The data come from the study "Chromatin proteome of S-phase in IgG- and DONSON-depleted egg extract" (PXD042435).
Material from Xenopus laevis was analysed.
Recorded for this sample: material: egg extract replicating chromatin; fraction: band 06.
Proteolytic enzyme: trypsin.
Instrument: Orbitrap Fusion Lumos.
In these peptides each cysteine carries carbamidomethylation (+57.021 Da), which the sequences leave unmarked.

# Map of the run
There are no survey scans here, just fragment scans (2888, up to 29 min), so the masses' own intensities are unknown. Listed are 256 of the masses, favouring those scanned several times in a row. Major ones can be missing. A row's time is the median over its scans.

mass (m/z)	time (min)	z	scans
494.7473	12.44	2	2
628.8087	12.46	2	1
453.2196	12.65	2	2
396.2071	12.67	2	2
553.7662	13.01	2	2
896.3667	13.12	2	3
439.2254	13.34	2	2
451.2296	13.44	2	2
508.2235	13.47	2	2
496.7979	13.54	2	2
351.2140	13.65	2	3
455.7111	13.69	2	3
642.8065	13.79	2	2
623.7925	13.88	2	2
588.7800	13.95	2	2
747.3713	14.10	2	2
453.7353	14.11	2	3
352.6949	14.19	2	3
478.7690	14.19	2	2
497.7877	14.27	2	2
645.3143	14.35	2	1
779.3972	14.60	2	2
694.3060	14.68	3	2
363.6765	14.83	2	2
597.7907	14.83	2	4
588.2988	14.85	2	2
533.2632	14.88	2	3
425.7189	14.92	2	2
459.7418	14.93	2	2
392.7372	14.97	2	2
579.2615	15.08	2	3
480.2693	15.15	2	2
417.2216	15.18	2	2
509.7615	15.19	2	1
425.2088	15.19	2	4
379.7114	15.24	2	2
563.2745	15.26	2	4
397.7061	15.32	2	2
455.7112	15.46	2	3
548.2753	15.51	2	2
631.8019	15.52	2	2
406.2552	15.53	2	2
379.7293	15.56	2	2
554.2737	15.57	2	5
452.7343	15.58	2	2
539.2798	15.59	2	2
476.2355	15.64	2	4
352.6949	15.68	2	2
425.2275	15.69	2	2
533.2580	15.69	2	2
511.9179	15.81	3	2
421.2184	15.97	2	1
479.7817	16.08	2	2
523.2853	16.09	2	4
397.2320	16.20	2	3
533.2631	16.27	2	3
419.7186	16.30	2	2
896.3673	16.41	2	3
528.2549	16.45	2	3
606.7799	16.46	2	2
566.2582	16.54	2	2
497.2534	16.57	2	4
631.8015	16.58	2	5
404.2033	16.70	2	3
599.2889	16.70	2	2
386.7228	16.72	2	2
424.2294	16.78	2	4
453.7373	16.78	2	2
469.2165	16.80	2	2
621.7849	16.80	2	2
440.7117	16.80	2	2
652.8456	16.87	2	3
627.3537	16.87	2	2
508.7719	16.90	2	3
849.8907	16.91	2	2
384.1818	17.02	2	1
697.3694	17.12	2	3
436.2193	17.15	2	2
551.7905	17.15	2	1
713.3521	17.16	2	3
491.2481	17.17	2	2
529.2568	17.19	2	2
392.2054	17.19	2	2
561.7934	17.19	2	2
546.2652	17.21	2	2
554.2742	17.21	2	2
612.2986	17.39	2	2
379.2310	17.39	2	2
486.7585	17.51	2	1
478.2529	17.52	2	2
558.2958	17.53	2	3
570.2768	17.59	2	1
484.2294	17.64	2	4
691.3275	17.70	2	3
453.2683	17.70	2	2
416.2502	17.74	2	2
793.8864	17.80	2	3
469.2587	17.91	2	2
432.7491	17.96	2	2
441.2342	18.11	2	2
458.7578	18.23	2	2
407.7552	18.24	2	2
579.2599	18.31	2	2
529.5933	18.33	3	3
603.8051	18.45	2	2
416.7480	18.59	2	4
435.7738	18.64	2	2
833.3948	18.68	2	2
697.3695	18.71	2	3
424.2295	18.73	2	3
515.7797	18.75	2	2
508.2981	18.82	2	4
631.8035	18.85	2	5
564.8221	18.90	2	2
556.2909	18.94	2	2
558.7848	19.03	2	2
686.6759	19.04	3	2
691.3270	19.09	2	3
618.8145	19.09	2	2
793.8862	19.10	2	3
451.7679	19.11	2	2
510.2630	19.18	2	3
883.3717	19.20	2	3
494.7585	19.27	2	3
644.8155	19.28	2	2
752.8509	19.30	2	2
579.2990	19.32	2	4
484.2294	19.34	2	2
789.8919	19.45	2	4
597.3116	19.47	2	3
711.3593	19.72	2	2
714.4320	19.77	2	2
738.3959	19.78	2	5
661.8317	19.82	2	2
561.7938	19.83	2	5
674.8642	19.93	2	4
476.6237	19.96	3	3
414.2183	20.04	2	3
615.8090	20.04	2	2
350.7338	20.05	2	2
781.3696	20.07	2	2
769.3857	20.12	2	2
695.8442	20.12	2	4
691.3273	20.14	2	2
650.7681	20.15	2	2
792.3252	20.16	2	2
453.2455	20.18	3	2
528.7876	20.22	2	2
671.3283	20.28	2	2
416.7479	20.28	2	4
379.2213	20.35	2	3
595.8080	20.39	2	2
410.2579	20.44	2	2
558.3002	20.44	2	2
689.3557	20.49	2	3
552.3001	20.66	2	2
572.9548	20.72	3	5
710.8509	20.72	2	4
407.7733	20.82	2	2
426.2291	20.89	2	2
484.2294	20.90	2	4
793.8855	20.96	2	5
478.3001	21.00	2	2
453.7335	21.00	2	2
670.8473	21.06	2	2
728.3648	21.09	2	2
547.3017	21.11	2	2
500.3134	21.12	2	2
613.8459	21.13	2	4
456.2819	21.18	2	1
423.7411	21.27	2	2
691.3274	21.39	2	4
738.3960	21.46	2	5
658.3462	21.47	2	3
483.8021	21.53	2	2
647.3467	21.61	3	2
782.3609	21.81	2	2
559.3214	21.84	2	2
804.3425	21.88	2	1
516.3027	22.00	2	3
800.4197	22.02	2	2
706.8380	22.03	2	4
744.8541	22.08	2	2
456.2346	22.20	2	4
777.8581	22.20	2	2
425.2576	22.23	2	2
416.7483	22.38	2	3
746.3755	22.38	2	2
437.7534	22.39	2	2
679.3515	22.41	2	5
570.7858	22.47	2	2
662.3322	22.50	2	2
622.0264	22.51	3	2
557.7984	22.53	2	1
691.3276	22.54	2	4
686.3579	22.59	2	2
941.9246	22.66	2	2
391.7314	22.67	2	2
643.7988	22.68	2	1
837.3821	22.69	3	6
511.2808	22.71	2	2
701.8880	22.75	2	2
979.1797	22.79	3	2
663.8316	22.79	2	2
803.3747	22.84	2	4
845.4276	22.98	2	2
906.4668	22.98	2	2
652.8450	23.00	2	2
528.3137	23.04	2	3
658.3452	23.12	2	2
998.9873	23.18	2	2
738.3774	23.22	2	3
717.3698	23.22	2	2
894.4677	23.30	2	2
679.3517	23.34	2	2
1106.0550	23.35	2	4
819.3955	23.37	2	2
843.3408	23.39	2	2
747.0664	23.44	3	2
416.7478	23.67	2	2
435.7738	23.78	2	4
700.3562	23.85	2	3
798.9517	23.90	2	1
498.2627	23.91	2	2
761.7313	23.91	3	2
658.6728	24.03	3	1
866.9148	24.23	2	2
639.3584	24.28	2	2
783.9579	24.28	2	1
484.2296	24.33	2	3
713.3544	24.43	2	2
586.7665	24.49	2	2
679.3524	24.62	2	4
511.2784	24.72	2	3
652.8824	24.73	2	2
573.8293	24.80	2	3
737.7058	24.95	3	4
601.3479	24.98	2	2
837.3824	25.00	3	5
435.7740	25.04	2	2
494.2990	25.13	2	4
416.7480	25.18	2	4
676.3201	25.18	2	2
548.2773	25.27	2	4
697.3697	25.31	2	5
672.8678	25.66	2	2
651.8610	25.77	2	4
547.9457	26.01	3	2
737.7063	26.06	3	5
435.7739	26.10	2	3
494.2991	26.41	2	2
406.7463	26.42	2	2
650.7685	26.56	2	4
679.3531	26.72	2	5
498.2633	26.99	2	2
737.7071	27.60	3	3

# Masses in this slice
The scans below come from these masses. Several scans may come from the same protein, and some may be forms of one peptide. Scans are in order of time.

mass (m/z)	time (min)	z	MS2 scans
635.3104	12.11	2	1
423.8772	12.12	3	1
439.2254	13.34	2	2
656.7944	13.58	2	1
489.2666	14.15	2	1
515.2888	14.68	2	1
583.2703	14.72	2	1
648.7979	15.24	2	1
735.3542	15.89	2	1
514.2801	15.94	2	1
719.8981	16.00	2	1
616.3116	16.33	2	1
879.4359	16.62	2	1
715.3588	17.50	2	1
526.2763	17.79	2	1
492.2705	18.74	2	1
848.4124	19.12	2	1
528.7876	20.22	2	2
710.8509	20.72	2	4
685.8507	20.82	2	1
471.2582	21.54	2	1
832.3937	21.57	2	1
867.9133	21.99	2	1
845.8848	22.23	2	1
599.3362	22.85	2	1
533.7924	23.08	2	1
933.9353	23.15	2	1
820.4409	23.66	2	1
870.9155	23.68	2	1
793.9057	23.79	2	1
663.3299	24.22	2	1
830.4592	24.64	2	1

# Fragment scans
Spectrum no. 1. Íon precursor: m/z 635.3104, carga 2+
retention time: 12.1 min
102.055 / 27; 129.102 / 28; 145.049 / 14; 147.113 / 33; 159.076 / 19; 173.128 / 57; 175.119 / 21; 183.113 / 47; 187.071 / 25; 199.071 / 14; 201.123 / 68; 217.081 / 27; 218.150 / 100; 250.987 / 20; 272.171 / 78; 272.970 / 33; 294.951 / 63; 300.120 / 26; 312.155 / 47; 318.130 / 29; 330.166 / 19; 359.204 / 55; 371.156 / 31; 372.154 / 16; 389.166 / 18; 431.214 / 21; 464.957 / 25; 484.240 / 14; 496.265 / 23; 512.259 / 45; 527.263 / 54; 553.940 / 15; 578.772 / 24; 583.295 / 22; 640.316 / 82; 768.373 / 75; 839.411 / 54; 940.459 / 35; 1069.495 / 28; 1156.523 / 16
Annotated peaks: {"102.055": "Imm-E", "173.128": "a2", "175.119": "y1", "183.113": "b2-H2O", "199.071": "int(SE-H2O)", "201.123": "b2", "217.081": "int(SE)", "272.171": "y2", "300.120": "int(SET-H2O)", "312.155": "b3-H2O", "318.130": "int(SET)", "330.166": "b3", "359.204": "y3", "389.166": "int(SETA)", "431.214": "b4", "484.240": "b5-H2O", "496.265": "y4", "578.772": "y11(2+)", "583.295": "y5", "640.316": "y6", "768.373": "y7", "839.411": "y8", "940.459": "y9", "1069.495": "y10", "1156.523": "y11"}
Top hit: ISETAQGSHSPR
Certainty: confident

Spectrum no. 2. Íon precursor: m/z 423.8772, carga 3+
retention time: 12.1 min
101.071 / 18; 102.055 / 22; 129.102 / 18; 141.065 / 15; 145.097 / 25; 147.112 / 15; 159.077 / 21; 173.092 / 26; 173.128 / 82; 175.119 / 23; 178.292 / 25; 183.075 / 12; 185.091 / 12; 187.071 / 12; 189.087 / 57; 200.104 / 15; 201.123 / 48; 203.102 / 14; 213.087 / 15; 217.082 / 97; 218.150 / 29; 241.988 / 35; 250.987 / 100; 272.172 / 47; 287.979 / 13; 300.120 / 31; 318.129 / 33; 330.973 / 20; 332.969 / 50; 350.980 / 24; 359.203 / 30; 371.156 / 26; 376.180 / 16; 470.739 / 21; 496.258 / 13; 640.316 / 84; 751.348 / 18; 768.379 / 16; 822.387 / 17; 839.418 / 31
Same neutral mass as scan 1, in a different charge state and at about the same time. Shared peaks include scan 1's b2, y1, y2, y3, y4, y6, y7 and y8.
Annotated peaks: {"101.071": "Imm-Q", "102.055": "Imm-E", "173.128": "a2", "175.119": "y1", "201.123": "b2", "272.172": "y2", "300.120": "int(SET-H2O)", "318.129": "int(SET)", "359.203": "y3", "376.180": "y7-NH3(2+)", "470.739": "y9(2+)", "496.258": "y4", "640.316": "y6", "751.348": "y7-NH3", "768.379": "y7", "822.387": "y8-NH3", "839.418": "y8"}
Top hit: ISETAQGSHSPR
Certainty: confident

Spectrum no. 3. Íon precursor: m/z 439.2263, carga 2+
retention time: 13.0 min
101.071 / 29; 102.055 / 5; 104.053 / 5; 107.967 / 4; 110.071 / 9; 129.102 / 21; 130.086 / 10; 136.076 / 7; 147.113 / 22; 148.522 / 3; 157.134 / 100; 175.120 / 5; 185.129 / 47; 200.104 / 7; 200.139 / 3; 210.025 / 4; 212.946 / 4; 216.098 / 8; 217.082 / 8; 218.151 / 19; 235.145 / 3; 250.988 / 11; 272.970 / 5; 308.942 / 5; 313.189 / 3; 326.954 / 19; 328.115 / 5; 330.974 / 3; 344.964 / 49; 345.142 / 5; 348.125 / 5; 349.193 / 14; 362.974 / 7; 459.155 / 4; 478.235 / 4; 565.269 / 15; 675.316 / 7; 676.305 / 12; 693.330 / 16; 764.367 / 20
Annotated peaks: {"101.071": "Imm-Q", "102.055": "Imm-E", "104.053": "Imm-M", "129.102": "y1-H2O", "130.086": "y1-NH3", "147.113": "y1", "157.134": "a2", "185.129": "b2", "200.104": "int(AQ)", "200.139": "y2-H2O", "216.098": "int(QS)", "217.082": "int(SE)", "218.151": "y2", "313.189": "b3", "345.142": "int(QSE)", "348.125": "int(SEM)", "349.193": "y3", "478.235": "y4", "565.269": "y5", "675.316": "y6-H2O", "676.305": "y6-NH3", "693.330": "y6", "764.367": "y7"}
Top hit: LAQSEMAK
Certainty: confident

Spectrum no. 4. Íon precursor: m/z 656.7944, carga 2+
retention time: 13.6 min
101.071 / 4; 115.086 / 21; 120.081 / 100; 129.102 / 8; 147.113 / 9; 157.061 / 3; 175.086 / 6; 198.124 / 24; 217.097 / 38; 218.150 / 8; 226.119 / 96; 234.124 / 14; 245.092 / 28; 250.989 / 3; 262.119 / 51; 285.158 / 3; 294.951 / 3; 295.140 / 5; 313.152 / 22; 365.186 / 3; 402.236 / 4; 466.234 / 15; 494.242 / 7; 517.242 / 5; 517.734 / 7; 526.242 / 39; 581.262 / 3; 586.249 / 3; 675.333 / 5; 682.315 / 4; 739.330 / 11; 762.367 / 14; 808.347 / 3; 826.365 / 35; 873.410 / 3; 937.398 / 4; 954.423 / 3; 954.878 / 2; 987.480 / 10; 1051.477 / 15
Annotated peaks: {"101.071": "Imm-Q", "120.081": "Imm-F", "129.102": "y1-H2O", "147.113": "y1", "198.124": "int(PQ-CO)", "218.150": "y2", "226.119": "int(PQ)", "234.124": "a2", "245.092": "b2-NH3", "262.119": "b2", "295.140": "int(PQS-H2O)", "313.152": "int(PQS)", "365.186": "y3", "402.236": "y4-CH4SO", "466.234": "y4", "494.242": "y10-CH4SO(2+)", "526.242": "y10(2+)", "581.262": "y5", "586.249": "int(PQSGTD)", "675.333": "y7-CH4SO", "682.315": "y6", "739.330": "y7", "762.367": "y8-CH4SO", "808.347": "y8-H2O", "826.365": "y8", "937.398": "y9-NH3", "954.423": "y9", "987.480": "y10-CH4SO", "1051.477": "y10"}
Top hit: FNPQSGTDTM[Oxidation]AK
Certainty: confident

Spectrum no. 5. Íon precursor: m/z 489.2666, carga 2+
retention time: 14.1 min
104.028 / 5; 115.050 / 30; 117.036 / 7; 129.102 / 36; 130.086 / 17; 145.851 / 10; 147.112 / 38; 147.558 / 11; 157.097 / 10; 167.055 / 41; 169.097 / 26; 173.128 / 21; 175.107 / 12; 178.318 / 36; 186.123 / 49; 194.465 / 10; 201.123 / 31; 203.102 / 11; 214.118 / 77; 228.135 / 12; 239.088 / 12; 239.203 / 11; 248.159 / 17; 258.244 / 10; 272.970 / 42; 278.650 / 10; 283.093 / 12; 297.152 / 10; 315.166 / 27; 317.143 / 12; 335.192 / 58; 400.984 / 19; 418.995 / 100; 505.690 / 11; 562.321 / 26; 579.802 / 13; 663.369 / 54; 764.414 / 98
Annotated peaks: {"115.050": "b2", "129.102": "y1-H2O", "130.086": "y1-NH3", "147.112": "y1", "157.097": "int(GV)", "173.128": "int(VT-CO)", "175.107": "int(TT-CO)", "186.123": "a3", "201.123": "int(VT)", "203.102": "int(TT)", "214.118": "b3", "228.135": "int(NI)", "248.159": "y2", "297.152": "b4-H2O", "315.166": "b4", "317.143": "int(TTN)", "335.192": "y3", "562.321": "y5", "663.369": "y6", "764.414": "y7"}
Top hit: GGVTTNISTK
Certainty: confident

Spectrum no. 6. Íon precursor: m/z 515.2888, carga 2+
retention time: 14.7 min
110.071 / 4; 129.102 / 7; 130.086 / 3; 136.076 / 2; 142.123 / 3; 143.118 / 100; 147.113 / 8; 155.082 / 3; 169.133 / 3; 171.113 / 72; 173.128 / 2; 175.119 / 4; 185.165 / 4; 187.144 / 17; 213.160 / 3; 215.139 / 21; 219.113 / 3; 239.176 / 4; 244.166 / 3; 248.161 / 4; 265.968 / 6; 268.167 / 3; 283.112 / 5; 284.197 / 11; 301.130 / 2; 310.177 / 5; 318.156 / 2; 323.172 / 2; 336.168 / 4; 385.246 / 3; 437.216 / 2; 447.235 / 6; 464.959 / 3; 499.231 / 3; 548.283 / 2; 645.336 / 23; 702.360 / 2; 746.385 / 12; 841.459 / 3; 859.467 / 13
Annotated peaks: {"110.071": "Imm-H", "129.102": "y1-H2O", "130.086": "y1-NH3", "136.076": "Imm-Y", "143.118": "a2", "147.113": "y1", "171.113": "b2", "185.165": "int(VL-CO)", "187.144": "int(LT-CO)", "213.160": "int(VL)", "215.139": "int(LT)", "284.197": "b3", "301.130": "int(HY)", "310.177": "y2", "318.156": "int(PTH-H2O)", "323.172": "y5(2+)", "336.168": "int(PTH)", "385.246": "b4", "437.216": "int(TPTH)", "447.235": "y3", "499.231": "int(PTHY)", "548.283": "y4", "645.336": "y5", "746.385": "y6", "841.459": "y7-H2O", "859.467": "y7"}
Top hit: AVLTPTHYK
Certainty: confident

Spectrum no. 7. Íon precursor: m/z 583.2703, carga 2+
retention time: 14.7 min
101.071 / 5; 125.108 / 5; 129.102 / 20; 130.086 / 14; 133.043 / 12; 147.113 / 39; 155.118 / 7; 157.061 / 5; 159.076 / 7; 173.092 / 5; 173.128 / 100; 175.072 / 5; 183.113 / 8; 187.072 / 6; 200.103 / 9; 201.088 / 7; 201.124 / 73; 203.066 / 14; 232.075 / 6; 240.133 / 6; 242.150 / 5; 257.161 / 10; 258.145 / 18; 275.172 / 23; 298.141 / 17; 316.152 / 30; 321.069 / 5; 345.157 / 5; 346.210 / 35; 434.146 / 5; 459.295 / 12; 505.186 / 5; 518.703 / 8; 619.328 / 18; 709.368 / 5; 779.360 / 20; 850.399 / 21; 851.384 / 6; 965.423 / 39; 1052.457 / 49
Annotated peaks: {"101.071": "Imm-Q", "129.102": "y1-H2O", "130.086": "y1-NH3", "133.043": "Imm-C(cam)", "147.113": "y1", "159.076": "int(DA-CO)", "173.128": "a2", "175.072": "int(SD-CO)", "183.113": "b2-H2O", "187.072": "int(DA)", "200.103": "int(AQ)", "201.124": "b2", "203.066": "int(SD)", "232.075": "int(AC)", "257.161": "y2-H2O", "258.145": "y2-NH3", "275.172": "y2", "298.141": "b3-H2O", "316.152": "b3", "321.069": "int(CC)", "346.210": "y3", "459.295": "y4", "619.328": "y5", "779.360": "y6", "850.399": "y7", "965.423": "y8", "1052.457": "y9"}
Top hit: ISDACCLAQK
Certainty: confident

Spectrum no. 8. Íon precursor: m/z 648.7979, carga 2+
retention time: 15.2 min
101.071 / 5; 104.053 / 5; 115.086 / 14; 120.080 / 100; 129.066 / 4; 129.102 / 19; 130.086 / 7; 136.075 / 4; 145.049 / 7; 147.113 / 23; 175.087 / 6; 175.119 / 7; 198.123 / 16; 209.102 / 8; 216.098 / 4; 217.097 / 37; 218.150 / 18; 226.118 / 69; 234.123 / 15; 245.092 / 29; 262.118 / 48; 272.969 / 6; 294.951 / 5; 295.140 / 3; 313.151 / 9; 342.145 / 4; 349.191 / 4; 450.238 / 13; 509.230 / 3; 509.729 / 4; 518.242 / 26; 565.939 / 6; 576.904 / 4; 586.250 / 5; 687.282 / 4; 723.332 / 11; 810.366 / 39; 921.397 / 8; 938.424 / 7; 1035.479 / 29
Relative to scan 4, this peptide measures about 15.99 Da lighter. Recurring here: scan 4's b2, y1 and y2. Shifted by that mass: that scan's y3 to 349.191, y4 to 450.238, y7 to 723.332, y8 to 810.366, y9 to 938.424.
Annotated peaks: {"101.071": "Imm-Q", "104.053": "Imm-M", "120.080": "Imm-F", "129.102": "y1-H2O", "130.086": "y1-NH3", "147.113": "y1", "198.123": "int(PQ-CO)", "216.098": "int(QS)", "218.150": "y2", "226.118": "int(PQ)", "234.123": "a2", "245.092": "b2-NH3", "262.118": "b2", "295.140": "int(PQS-H2O)", "313.151": "int(PQS)", "342.145": "b3-NH3", "349.191": "y3", "450.238": "y4", "509.729": "y10-NH3(2+)", "518.242": "y10(2+)", "586.250": "int(PQSGTD)", "723.332": "y7", "810.366": "y8", "921.397": "y9-NH3", "938.424": "y9", "1035.479": "y10"}
Top hit: FNPQSGTDTMAK
Certainty: confident

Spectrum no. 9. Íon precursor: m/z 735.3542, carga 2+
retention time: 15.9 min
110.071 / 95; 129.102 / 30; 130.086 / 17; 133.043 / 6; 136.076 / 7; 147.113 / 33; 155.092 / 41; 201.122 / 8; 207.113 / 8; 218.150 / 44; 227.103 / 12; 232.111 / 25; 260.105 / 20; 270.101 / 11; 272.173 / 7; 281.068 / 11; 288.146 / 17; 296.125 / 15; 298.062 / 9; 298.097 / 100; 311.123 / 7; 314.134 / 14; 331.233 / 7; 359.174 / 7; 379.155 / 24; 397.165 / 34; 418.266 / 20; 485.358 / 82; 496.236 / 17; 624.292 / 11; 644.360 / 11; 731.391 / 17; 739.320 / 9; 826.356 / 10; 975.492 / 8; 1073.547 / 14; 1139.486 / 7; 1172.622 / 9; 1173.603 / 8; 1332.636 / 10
Annotated peaks: {"110.071": "Imm-H", "129.102": "y1-H2O", "130.086": "y1-NH3", "133.043": "Imm-C(cam)", "147.113": "y1", "201.122": "y2-NH3", "218.150": "y2", "227.103": "int(PE)", "232.111": "int(CV-CO)", "260.105": "int(CV)", "270.101": "a2", "296.125": "int(SPE-H2O)", "298.097": "b2", "314.134": "int(SPE)", "331.233": "y3", "359.174": "int(CVV)", "379.155": "b3-H2O", "397.165": "b3", "418.266": "y4", "496.236": "b4", "624.292": "b5", "644.360": "y6", "731.391": "y7", "739.320": "b6", "826.356": "b7", "1073.547": "y10", "1139.486": "b10", "1172.622": "y11", "1332.636": "y12"}
Top hit: HCVVQDSPESLAK
Certainty: confident

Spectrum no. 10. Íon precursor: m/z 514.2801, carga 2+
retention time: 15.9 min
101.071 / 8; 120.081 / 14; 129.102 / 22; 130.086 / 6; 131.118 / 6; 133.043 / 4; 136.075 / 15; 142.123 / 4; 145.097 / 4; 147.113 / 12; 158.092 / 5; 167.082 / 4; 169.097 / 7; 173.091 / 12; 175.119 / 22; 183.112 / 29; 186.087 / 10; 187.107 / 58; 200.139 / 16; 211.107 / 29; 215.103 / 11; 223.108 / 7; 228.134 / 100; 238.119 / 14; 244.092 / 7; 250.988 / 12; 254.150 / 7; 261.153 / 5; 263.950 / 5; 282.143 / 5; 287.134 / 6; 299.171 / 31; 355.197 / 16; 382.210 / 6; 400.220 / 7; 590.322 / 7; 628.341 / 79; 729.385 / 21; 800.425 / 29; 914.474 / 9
Annotated peaks: {"145.097": "int(AT-CO)", "158.092": "y1-NH3", "173.091": "int(AT)", "175.119": "y1", "186.087": "int(NA)", "200.139": "a2", "211.107": "b2-NH3", "228.134": "b2", "244.092": "int(NE)", "282.143": "b3-NH3", "287.134": "y2-NH3", "299.171": "b3", "382.210": "b4-H2O", "400.220": "b4", "628.341": "y5", "729.385": "y6", "800.425": "y7", "914.474": "y8"}
Top hit: LNATPLNER
Certainty: confident

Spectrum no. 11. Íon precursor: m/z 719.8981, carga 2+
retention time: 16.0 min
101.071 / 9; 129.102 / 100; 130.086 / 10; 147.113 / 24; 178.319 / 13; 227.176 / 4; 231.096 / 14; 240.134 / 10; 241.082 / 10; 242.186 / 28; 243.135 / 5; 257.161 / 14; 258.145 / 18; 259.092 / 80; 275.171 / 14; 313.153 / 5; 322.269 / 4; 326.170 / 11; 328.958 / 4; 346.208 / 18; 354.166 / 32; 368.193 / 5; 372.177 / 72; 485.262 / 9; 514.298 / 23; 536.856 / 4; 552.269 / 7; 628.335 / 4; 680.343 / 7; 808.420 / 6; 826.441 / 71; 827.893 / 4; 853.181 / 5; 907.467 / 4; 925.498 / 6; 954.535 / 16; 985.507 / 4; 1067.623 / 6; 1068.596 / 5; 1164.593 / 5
Annotated peaks: {"101.071": "Imm-Q", "129.102": "y1-H2O", "130.086": "y1-NH3", "147.113": "y1", "227.176": "int(LL)", "231.096": "a2", "240.134": "int(PAA)", "241.082": "b2-H2O", "242.186": "int(LK)", "243.135": "int(EL)", "257.161": "y2-H2O", "258.145": "y2-NH3", "259.092": "b2", "275.171": "y2", "313.153": "int(PTN)", "346.208": "y3", "354.166": "b3-H2O", "368.193": "int(PAAQ)", "372.177": "b3", "485.262": "b4", "514.298": "y5", "628.335": "y6", "826.441": "y8", "925.498": "b8", "954.535": "y9", "1067.623": "y10"}
Top hit: EELLKPTNPAAQK
Certainty: confident

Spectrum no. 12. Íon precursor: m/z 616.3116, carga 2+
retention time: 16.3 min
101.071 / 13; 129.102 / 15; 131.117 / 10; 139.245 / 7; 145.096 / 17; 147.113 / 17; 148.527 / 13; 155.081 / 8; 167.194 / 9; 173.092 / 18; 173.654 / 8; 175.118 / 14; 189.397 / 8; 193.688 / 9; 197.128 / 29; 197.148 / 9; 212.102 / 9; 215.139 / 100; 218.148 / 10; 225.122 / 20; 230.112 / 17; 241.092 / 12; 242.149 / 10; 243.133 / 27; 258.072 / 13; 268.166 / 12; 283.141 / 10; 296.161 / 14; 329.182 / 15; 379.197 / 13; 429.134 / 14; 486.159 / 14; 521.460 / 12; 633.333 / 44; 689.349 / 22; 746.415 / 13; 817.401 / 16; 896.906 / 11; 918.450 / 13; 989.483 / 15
Annotated peaks: {"101.071": "Imm-Q", "129.102": "y1-H2O", "145.096": "int(AT-CO)", "147.113": "y1", "155.081": "int(AT-H2O)", "173.092": "int(AT)", "212.102": "int(TQ-H2O)", "215.139": "a2", "218.148": "y2", "225.122": "b2-H2O", "230.112": "int(TQ)", "242.149": "int(QL)", "243.133": "b2", "296.161": "b3-H2O", "329.182": "y3-H2O", "689.349": "y6", "817.401": "y7", "918.450": "y8", "989.483": "y9"}
Top hit: ELATQLNDEAK
Certainty: confident

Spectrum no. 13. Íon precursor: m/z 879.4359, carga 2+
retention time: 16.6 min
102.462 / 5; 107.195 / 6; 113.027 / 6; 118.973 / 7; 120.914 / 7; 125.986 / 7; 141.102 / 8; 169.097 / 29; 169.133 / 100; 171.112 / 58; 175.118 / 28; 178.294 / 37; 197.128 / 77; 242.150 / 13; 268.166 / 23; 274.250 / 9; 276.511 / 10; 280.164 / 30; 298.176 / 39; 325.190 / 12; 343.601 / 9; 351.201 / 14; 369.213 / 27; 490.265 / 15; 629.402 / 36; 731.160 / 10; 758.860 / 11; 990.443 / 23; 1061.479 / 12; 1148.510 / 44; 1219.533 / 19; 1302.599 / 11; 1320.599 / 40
Annotated peaks: {"171.112": "b2", "175.118": "y1", "242.150": "b3", "268.166": "int(APV)", "280.164": "int(PVT-H2O)", "298.176": "int(PVT)", "369.213": "int(APVT)", "490.265": "y4", "758.860": "y14(2+)", "990.443": "y8", "1061.479": "y9", "1148.510": "y10", "1302.599": "y12-H2O", "1320.599": "y12"}
Top hit: VAAPVTASANQEESVER
Certainty: confident

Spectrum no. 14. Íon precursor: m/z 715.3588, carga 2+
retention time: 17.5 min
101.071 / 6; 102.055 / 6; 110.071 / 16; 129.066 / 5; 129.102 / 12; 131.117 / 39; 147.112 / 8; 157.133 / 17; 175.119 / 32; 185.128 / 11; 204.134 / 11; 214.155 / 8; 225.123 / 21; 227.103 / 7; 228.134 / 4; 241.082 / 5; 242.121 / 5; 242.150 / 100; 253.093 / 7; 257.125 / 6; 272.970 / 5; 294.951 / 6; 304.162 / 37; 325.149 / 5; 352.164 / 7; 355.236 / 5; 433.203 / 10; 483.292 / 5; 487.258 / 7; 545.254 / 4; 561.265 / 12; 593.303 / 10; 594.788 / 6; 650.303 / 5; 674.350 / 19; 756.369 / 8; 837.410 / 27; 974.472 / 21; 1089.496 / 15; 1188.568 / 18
Annotated peaks: {"101.071": "Imm-Q", "102.055": "Imm-E", "110.071": "Imm-H", "175.119": "y1", "214.155": "a2", "225.123": "b2-NH3", "228.134": "int(QV)", "242.150": "b2", "253.093": "int(DH)", "304.162": "y2", "352.164": "int(VDH)", "433.203": "y3", "545.254": "y8(2+)", "561.265": "y4", "593.303": "b5", "594.788": "y9(2+)", "650.303": "y10-NH3(2+)", "674.350": "y5", "756.369": "b6", "837.410": "y6", "974.472": "y7", "1089.496": "y8", "1188.568": "y9"}
Top hit: LQVDHYIQEER
Certainty: confident

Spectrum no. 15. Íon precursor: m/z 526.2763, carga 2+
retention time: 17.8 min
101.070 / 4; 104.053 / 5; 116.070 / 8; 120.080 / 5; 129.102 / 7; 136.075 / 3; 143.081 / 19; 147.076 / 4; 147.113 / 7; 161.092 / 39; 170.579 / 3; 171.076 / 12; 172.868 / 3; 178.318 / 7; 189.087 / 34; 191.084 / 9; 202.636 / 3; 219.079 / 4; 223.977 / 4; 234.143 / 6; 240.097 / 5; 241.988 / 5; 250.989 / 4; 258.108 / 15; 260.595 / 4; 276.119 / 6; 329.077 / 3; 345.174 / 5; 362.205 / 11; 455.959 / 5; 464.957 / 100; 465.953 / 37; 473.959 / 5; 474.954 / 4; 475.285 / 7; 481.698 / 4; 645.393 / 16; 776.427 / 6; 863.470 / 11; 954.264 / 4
Annotated peaks: {"101.070": "Imm-Q", "104.053": "Imm-M", "129.102": "y1-H2O", "147.113": "y1", "161.092": "a2", "171.076": "b2-H2O", "189.087": "b2", "191.084": "int(SM-CO)", "219.079": "int(SM)", "234.143": "y2", "258.108": "b3-H2O", "276.119": "b3", "345.174": "y3-NH3", "362.205": "y3", "475.285": "y4", "645.393": "y6", "776.427": "y7", "863.470": "y8"}
Top hit: TSSMGLLQSK
Certainty: confident

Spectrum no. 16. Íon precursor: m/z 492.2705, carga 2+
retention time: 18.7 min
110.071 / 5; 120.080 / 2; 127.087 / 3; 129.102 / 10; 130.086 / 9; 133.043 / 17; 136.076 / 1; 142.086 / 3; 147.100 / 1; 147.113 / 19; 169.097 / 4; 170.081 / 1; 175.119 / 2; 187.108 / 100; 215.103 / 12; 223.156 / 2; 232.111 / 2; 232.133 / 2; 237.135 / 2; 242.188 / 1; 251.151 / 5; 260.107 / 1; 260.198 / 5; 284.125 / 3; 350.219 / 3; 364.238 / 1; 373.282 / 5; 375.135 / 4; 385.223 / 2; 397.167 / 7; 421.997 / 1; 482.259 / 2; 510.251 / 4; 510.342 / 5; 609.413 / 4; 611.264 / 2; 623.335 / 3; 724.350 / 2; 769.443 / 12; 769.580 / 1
Annotated peaks: {"110.071": "Imm-H", "129.102": "y1-H2O", "130.086": "y1-NH3", "133.043": "Imm-C(cam)", "147.113": "y1", "187.108": "a2", "215.103": "b2", "223.156": "int(HL-CO)", "232.111": "int(VC-CO)", "237.135": "int(VH)", "242.188": "y2-H2O", "251.151": "int(HL)", "260.107": "int(VC)", "260.198": "y2", "350.219": "int(VHL)", "364.238": "int(HLL)", "373.282": "y3", "375.135": "b3", "385.223": "y6(2+)", "397.167": "int(CVH)", "510.251": "int(CVHL)", "510.342": "y4", "609.413": "y5", "611.264": "b5", "724.350": "b6", "769.443": "y6"}
Top hit: DVCVHLLK
Certainty: confident

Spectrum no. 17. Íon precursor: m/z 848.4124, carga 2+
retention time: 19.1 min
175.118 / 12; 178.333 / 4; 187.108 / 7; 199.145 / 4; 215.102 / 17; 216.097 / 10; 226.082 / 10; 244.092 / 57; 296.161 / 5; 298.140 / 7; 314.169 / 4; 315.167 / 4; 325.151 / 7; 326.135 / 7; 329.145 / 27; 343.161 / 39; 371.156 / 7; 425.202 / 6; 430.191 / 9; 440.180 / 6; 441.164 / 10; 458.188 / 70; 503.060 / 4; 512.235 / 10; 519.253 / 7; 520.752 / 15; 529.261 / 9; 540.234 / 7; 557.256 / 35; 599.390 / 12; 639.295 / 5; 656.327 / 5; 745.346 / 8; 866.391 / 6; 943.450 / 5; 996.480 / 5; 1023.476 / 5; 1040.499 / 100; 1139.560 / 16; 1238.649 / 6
Annotated peaks: {"175.118": "y1", "187.108": "a2", "199.145": "int(VV)", "215.102": "b2", "216.097": "int(NE-CO)", "226.082": "int(NE-H2O)", "244.092": "int(NE)", "296.161": "int(PPT)", "325.151": "int(VNE-H2O)", "329.145": "b3", "343.161": "int(VNE)", "425.202": "int(PTPE)", "430.191": "a4", "440.180": "b4-H2O", "441.164": "b4-NH3", "458.188": "b4", "512.235": "y9-NH3(2+)", "519.253": "y4", "520.752": "y9(2+)", "529.261": "a5", "540.234": "b5-NH3", "557.256": "b5", "639.295": "b6-NH3", "656.327": "b6", "745.346": "y6", "943.450": "y8", "1023.476": "y9-NH3", "1040.499": "y9", "1139.560": "y10", "1238.649": "y11"}
Top hit: DVNEVVPPTPETQDR
Certainty: confident

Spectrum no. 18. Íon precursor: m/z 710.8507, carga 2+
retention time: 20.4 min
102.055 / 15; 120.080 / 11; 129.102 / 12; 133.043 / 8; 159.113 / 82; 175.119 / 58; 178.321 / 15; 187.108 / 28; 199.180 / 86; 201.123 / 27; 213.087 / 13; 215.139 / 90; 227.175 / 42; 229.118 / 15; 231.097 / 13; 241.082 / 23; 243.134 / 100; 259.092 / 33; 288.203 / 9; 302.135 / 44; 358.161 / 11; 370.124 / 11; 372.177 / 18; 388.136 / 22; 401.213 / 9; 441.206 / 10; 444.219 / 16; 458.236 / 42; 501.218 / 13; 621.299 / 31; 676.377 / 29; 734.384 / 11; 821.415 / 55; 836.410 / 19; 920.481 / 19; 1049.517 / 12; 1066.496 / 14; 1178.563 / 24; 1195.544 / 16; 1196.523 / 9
Annotated peaks: {"102.055": "Imm-E", "159.113": "int(VS-CO)", "175.119": "y1", "187.108": "int(VS)", "201.123": "int(SL)", "215.139": "a2", "229.118": "int(EV)", "231.097": "int(EE-CO)", "241.082": "int(EE-H2O)", "243.134": "b2", "259.092": "int(EE)", "358.161": "int(EEV)", "370.124": "int(EEE-H2O)", "372.177": "b3", "388.136": "int(EEE)", "401.213": "y3", "441.206": "y4-NH3", "458.236": "y4", "501.218": "b4", "621.299": "y5", "734.384": "y6", "821.415": "y7", "920.481": "y8", "1049.517": "y9", "1178.563": "y10"}
Top hit: IEEEVSLYGPER
Certainty: confident

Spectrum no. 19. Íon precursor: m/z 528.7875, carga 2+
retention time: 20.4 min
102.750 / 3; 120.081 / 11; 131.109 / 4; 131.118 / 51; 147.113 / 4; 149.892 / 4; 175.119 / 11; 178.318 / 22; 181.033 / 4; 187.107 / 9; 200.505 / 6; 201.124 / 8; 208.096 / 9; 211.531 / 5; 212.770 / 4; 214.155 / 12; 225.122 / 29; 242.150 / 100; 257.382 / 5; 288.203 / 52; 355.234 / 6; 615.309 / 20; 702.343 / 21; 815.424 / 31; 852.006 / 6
Annotated peaks: {"175.119": "y1", "201.124": "int(IS)", "214.155": "a2", "225.122": "b2-NH3", "242.150": "b2", "288.203": "y2", "355.234": "b3", "615.309": "y5", "702.343": "y6", "815.424": "y7"}
Top hit: LQISPDDIR
Certainty: confident

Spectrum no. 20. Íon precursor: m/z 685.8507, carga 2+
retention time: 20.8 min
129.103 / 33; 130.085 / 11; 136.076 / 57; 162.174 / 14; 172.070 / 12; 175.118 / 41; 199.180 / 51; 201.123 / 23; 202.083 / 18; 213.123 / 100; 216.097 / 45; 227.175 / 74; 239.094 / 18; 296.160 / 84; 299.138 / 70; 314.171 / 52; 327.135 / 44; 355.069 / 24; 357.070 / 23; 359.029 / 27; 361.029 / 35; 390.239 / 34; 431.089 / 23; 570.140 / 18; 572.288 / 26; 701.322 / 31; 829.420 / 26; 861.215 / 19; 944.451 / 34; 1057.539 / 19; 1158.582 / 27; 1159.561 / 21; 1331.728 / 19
Annotated peaks: {"136.076": "Imm-Y", "175.118": "y1", "201.123": "int(VT)", "213.123": "b2", "296.160": "b3-H2O", "299.138": "int(YY-CO)", "314.171": "b3", "327.135": "int(YY)", "572.288": "y4", "701.322": "y5", "829.420": "y6", "944.451": "y7", "1057.539": "y8", "1158.582": "y9"}
Top hit: [Acetyl]-AVTLDKEAYYR
Certainty: confident

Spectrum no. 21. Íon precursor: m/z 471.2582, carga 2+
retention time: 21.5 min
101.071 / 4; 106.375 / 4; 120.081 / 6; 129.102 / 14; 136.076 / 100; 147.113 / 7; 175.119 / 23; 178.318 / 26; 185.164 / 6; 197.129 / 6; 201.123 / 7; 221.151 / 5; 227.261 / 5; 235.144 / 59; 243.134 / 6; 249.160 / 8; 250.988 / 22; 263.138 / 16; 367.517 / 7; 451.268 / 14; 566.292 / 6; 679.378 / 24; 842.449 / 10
Annotated peaks: {"136.076": "Imm-Y", "175.119": "y1", "235.144": "a2", "263.138": "b2", "451.268": "y3", "566.292": "y4", "679.378": "y5"}
Top hit: YVLDYLR
Certainty: leaning
Lower-ranked matches: VYLDYIR, doubtful

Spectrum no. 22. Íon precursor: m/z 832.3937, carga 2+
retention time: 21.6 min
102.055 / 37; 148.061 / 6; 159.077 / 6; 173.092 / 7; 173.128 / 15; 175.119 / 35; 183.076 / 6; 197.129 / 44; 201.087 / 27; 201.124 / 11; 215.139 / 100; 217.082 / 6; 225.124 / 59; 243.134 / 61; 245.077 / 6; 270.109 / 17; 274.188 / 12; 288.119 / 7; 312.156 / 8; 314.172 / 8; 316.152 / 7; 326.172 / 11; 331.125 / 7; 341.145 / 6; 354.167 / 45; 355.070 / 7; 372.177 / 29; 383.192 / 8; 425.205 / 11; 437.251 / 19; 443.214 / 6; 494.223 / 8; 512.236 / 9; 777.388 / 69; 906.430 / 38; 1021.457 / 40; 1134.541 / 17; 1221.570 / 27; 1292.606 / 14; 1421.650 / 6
Annotated peaks: {"102.055": "a1", "159.077": "int(AS)", "173.092": "int(EA-CO)", "173.128": "int(SL-CO)", "175.119": "y1", "183.076": "int(EA-H2O)", "201.087": "int(EA)", "201.124": "int(SL)", "215.139": "a2", "217.082": "int(DE-CO)", "225.124": "b2-H2O", "243.134": "b2", "245.077": "int(DE)", "270.109": "int(EAS-H2O)", "274.188": "y2", "288.119": "int(EAS)", "314.172": "int(LEA)", "316.152": "int(SLD)", "341.145": "int(EPN)", "354.167": "b3-H2O", "372.177": "b3", "425.205": "b4-H2O", "437.251": "y3", "443.214": "b4", "512.236": "b5-H2O", "777.388": "y6", "906.430": "y7", "1021.457": "y8", "1134.541": "y9", "1221.570": "y10", "1292.606": "y11", "1421.650": "y12"}
Top hit: ELEASLDEPNEYVR
Certainty: confident

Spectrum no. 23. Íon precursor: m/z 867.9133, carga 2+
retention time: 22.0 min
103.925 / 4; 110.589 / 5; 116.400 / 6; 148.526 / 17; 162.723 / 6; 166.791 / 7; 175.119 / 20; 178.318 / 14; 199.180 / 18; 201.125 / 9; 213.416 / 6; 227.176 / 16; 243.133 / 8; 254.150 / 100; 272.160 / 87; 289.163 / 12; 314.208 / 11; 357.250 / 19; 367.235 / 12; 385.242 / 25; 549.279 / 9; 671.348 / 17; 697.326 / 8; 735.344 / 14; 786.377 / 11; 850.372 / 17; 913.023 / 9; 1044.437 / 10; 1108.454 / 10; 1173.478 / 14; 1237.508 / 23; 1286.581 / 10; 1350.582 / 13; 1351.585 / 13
Annotated peaks: {"175.119": "y1", "199.180": "int(LL-CO)", "201.125": "int(SL)", "227.176": "int(LL)", "243.133": "int(LE)", "254.150": "b3-H2O", "272.160": "b3", "289.163": "y2", "314.208": "int(SLL)", "357.250": "a4", "367.235": "b4-H2O", "385.242": "b4", "549.279": "y4", "671.348": "y6-CH4SO", "735.344": "y6", "786.377": "y7-CH4SO", "850.372": "y7", "1108.454": "y9", "1237.508": "y10", "1286.581": "y11-CH4SO", "1350.582": "y11", "1351.585": "y11 iso1"}
Top hit: ASLLLEEEDGEM[Oxidation]INR
Certainty: confident

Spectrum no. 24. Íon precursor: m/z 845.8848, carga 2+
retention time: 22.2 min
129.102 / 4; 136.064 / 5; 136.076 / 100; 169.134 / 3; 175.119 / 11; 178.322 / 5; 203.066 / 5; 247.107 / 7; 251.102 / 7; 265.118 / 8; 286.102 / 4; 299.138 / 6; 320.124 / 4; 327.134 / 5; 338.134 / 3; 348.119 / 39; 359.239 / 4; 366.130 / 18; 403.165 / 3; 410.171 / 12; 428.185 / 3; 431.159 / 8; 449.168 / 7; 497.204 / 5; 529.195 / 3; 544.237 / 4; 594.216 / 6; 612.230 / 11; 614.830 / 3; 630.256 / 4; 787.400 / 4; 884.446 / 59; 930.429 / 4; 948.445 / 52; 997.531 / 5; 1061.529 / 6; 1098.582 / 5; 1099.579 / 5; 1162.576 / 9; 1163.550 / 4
Annotated peaks: {"136.076": "Imm-Y", "175.119": "y1", "203.066": "b2", "247.107": "int(YT-H2O)", "251.102": "int(SY)", "265.118": "int(YT)", "299.138": "int(YY-CO)", "327.134": "int(YY)", "338.134": "a3", "348.119": "b3-H2O", "359.239": "y3", "366.130": "b3", "410.171": "int(YYT-H2O)", "428.185": "int(YYT)", "529.195": "b4", "612.230": "b5-H2O", "884.446": "y8-CH4SO", "930.429": "y8-H2O", "948.445": "y8", "997.531": "y9-CH4SO", "1061.529": "y9", "1098.582": "y10-CH4SO", "1099.579": "y10-CH4SO iso1", "1162.576": "y10"}
Top hit: DSYYTIPSM[Oxidation]EELAR
Certainty: confident

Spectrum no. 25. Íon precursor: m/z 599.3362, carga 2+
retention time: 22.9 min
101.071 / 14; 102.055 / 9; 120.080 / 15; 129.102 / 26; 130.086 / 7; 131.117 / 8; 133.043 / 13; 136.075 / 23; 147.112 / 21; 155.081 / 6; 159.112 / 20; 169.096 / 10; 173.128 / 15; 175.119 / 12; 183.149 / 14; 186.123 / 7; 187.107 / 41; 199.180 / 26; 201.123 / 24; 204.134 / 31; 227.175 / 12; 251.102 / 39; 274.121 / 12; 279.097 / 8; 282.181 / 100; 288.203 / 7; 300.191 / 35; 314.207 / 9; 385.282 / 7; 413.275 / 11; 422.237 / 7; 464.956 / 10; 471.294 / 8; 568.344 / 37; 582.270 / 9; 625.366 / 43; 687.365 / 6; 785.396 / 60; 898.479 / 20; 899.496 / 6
Annotated peaks: {"129.102": "y1-H2O", "130.086": "y1-NH3", "133.043": "Imm-C(cam)", "147.112": "y1", "155.081": "int(GP)", "159.112": "a2", "169.096": "b2-H2O", "173.128": "int(SL-CO)", "186.123": "y2-H2O", "187.107": "b2", "199.180": "int(LL-CO)", "201.123": "int(SL)", "204.134": "y2", "227.175": "int(LL)", "274.121": "int(LC)", "282.181": "b3-H2O", "300.191": "b3", "314.207": "int(SLL)", "385.282": "a4", "413.275": "b4", "422.237": "int(PPGLG)", "471.294": "y5", "568.344": "y6", "625.366": "y7", "785.396": "y8", "898.479": "y9"}
Top hit: VSLLCGPPGLGK
Certainty: confident

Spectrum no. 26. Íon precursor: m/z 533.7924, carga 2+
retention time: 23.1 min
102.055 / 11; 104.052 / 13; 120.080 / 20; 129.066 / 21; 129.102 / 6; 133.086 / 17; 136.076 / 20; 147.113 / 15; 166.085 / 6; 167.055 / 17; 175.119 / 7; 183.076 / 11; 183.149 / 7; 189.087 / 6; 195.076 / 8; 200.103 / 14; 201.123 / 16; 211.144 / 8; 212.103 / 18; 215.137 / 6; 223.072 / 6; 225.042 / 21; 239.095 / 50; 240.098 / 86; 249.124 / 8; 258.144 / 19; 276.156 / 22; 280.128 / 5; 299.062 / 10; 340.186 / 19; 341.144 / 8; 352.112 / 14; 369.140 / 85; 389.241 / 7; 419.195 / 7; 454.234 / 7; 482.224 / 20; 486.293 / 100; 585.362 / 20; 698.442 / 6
Annotated peaks: {"102.055": "Imm-E", "129.102": "y1-H2O", "147.113": "y1", "183.149": "int(PL-CO)", "211.144": "int(PL)", "212.103": "a2", "223.072": "b2-NH3", "240.098": "b2", "258.144": "y2-H2O", "276.156": "y2", "340.186": "int(PLE)", "341.144": "a3", "352.112": "b3-NH3", "369.140": "b3", "389.241": "y3", "482.224": "b4", "486.293": "y4", "585.362": "y5", "698.442": "y6"}
Top hit: [Gln->pyro-Glu]-QQELVPLEK
Certainty: confident

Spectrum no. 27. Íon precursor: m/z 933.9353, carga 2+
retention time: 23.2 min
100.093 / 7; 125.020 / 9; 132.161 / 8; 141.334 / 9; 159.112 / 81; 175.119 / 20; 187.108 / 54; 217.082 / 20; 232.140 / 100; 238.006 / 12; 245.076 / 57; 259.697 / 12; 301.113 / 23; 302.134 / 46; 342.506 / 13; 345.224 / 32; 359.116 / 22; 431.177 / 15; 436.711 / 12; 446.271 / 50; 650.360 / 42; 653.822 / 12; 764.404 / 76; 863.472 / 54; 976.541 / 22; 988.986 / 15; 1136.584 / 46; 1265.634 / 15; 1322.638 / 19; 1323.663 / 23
Annotated peaks: {"159.112": "a2", "175.119": "y1", "187.108": "b2", "217.082": "int(DE-CO)", "232.140": "y2", "245.076": "int(DE)", "301.113": "int(ENG)", "302.134": "b3", "345.224": "y3", "359.116": "int(DEN)", "431.177": "b4", "446.271": "y4", "650.360": "y6", "764.404": "y7", "863.472": "y8", "1136.584": "y10", "1265.634": "y11"}
Top hit: SVDENGECIVNGFTIGR
Certainty: confident

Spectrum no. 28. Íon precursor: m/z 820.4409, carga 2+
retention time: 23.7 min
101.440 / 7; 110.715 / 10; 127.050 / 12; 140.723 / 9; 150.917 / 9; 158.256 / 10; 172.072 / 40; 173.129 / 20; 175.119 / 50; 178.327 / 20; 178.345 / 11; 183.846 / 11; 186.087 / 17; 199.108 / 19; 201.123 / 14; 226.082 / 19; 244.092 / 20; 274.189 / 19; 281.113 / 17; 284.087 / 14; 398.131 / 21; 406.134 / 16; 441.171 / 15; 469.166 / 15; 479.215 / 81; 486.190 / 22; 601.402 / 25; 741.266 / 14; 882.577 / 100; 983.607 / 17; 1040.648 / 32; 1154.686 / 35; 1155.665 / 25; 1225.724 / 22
Annotated peaks: {"172.072": "b2", "175.119": "y1", "186.087": "int(NA)", "199.108": "int(TP)", "226.082": "int(NE-H2O)", "244.092": "int(NE)", "274.189": "y2", "284.087": "b3-NH3", "398.131": "b4-NH3", "469.166": "b5-NH3", "486.190": "b5", "601.402": "y5", "882.577": "y8", "1040.648": "y10", "1154.686": "y11", "1225.724": "y12"}
Top hit: GNENANGTPAITLLVR
Certainty: confident

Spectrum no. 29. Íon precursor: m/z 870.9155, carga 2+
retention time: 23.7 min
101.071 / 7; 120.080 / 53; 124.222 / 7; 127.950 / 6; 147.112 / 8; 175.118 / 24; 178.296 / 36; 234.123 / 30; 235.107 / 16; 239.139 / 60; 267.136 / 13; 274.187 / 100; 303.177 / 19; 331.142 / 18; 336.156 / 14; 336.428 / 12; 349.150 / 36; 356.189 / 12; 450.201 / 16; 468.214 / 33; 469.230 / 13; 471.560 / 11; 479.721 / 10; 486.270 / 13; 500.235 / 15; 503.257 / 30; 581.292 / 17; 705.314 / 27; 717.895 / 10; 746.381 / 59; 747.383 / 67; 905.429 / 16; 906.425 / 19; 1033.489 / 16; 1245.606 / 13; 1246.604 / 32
Annotated peaks: {"120.080": "Imm-F", "175.118": "y1", "235.107": "b2", "274.187": "y2", "331.142": "b3-H2O", "349.150": "b3", "486.270": "y4", "500.235": "int(PSSLD)", "746.381": "y6", "1245.606": "y11"}
Top hit: FSNFPSSLDPYPDVR
Certainty: confident

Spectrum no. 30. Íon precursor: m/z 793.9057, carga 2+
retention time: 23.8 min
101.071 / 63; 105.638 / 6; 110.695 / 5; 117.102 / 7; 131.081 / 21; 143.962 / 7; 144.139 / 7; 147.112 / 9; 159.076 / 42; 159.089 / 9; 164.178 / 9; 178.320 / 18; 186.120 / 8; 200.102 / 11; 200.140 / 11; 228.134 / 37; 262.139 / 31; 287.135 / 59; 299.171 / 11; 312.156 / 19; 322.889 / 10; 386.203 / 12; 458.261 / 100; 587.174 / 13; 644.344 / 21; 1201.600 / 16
Annotated peaks: {"101.071": "Imm-Q", "131.081": "a2", "147.112": "y1", "159.076": "b2", "159.089": "Imm-W", "200.102": "int(AQ)", "200.140": "int(QV-CO)", "228.134": "int(QV)", "262.139": "y2", "287.135": "b3", "299.171": "int(AQV)", "312.156": "int(PVD)", "386.203": "b4", "458.261": "y4", "644.344": "y5", "1201.600": "y10"}
Top hit: SAQVTLDEVWPVDK
Certainty: confident

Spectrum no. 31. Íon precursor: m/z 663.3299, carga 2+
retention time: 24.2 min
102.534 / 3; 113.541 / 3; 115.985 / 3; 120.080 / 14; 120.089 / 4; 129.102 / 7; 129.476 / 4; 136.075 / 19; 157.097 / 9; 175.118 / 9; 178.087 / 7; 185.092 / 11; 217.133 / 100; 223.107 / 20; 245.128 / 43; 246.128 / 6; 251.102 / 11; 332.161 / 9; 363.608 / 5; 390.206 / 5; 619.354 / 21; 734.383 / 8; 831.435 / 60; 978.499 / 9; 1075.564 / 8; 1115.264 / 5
Annotated peaks: {"120.080": "Imm-F", "136.075": "Imm-Y", "157.097": "int(SP-CO)", "175.118": "y1", "185.092": "int(SP)", "217.133": "int(PF-CO)", "223.107": "a2", "245.128": "int(PF)", "251.102": "b2", "332.161": "int(SPF)", "619.354": "y5", "734.383": "y6", "831.435": "y7", "978.499": "y8", "1075.564": "y9"}
Top hit: YSPFPDSPLFR
Certainty: confident

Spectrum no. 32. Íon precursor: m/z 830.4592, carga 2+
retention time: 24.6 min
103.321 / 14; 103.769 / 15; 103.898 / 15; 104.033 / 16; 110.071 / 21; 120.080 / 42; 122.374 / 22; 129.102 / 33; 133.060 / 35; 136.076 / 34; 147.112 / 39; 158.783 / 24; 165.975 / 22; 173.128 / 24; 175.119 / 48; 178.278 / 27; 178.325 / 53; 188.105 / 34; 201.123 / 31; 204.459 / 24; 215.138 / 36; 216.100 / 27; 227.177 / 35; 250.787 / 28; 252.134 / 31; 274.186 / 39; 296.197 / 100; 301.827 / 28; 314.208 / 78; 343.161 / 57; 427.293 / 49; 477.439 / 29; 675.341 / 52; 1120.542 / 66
Annotated peaks: {"173.128": "a2", "175.119": "y1", "201.123": "b2", "274.186": "y2", "296.197": "b3-H2O", "314.208": "b3", "427.293": "b4", "675.341": "y6", "1120.542": "y10"}
Top hit: LSLLLSQMVGSQEVR
Certainty: confident

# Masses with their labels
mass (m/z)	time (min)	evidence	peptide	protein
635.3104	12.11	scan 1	ISETAQGSHSPR	nup98l.L
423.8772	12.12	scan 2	ISETAQGSHSPR	nup98l.L
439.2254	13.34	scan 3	LAQSEMAK	nup98l.L
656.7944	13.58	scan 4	FNPQSGTDTM[Oxidation]AK	nup98l.L
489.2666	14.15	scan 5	GGVTTNISTK	nup98l.L
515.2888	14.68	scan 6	AVLTPTHYK	nup98l.L
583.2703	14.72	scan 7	ISDACCLAQK	nup98l.L
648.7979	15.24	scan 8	FNPQSGTDTMAK	nup98l.L
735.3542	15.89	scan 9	HCVVQDSPESLAK	nup98l.L
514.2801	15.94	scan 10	LNATPLNER	zhx2.S
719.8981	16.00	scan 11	EELLKPTNPAAQK	nup98l.L
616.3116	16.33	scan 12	ELATQLNDEAK	supt16h
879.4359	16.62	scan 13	VAAPVTASANQEESVER	chtf18
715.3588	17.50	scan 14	LQVDHYIQEER	nup98l.L
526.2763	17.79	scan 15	TSSMGLLQSK	nup98l.L
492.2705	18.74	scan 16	DVCVHLLK	nup98l.L
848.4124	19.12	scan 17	DVNEVVPPTPETQDR	nup98l.L
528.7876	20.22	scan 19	LQISPDDIR	zhx2.S
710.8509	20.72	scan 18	IEEEVSLYGPER	nup98l.L
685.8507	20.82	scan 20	[Acetyl]-AVTLDKEAYYR	supt16h
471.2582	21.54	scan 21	YVLDYLR (uncertain)	-
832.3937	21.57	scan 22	ELEASLDEPNEYVR	a variant or close relative of nup98l.L
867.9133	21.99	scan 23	ASLLLEEEDGEM[Oxidation]INR	nup98l.L
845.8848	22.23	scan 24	DSYYTIPSM[Oxidation]EELAR	nup98l.L
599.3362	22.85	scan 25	VSLLCGPPGLGK	chtf18
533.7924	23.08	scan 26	[Gln->pyro-Glu]-QQELVPLEK	nup98l.L
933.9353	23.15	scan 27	SVDENGECIVNGFTIGR	nup98l.L
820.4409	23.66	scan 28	GNENANGTPAITLLVR	supt16h
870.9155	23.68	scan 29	FSNFPSSLDPYPDVR	nup98l.L
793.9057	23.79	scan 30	SAQVTLDEVWPVDK	a variant or close relative of nup98l.L
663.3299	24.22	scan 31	YSPFPDSPLFR	nup98l.L
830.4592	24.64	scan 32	LSLLLSQMVGSQEVR	nup98l.L

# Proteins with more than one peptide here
- Scans 1, 2, 3, 4, 5, 6, 7, 8, 9, 11, 14, 15, 16, 17, 18, 22, 23, 24, 26, 27, 29, 30, 31 and 32: 22 peptides of Nuclear pore complex protein Nup98-Nup96 (nup98l.L, A0A8J1MAR3) or of its close relatives.
- Scans 10 and 19: 2 peptides of Zinc fingers and homeoboxes protein 2 (zhx2.S, A0A1L8FTV3). These scans cover residues 414-422 and 712-720 of its 786 residues.
- Scans 12, 20 and 28: 3 peptides of FACT complex subunit SPT16 (supt16h, Q9W603). These scans cover residues 2-12, 93-108 and 482-492 of its 1035 residues.
- Scans 13 and 25: 2 peptides of Chromosome transmission fidelity protein 18 homolog (chtf18, Q6NU40). These scans cover residues 391-402 and 951-967 of its 1000 residues.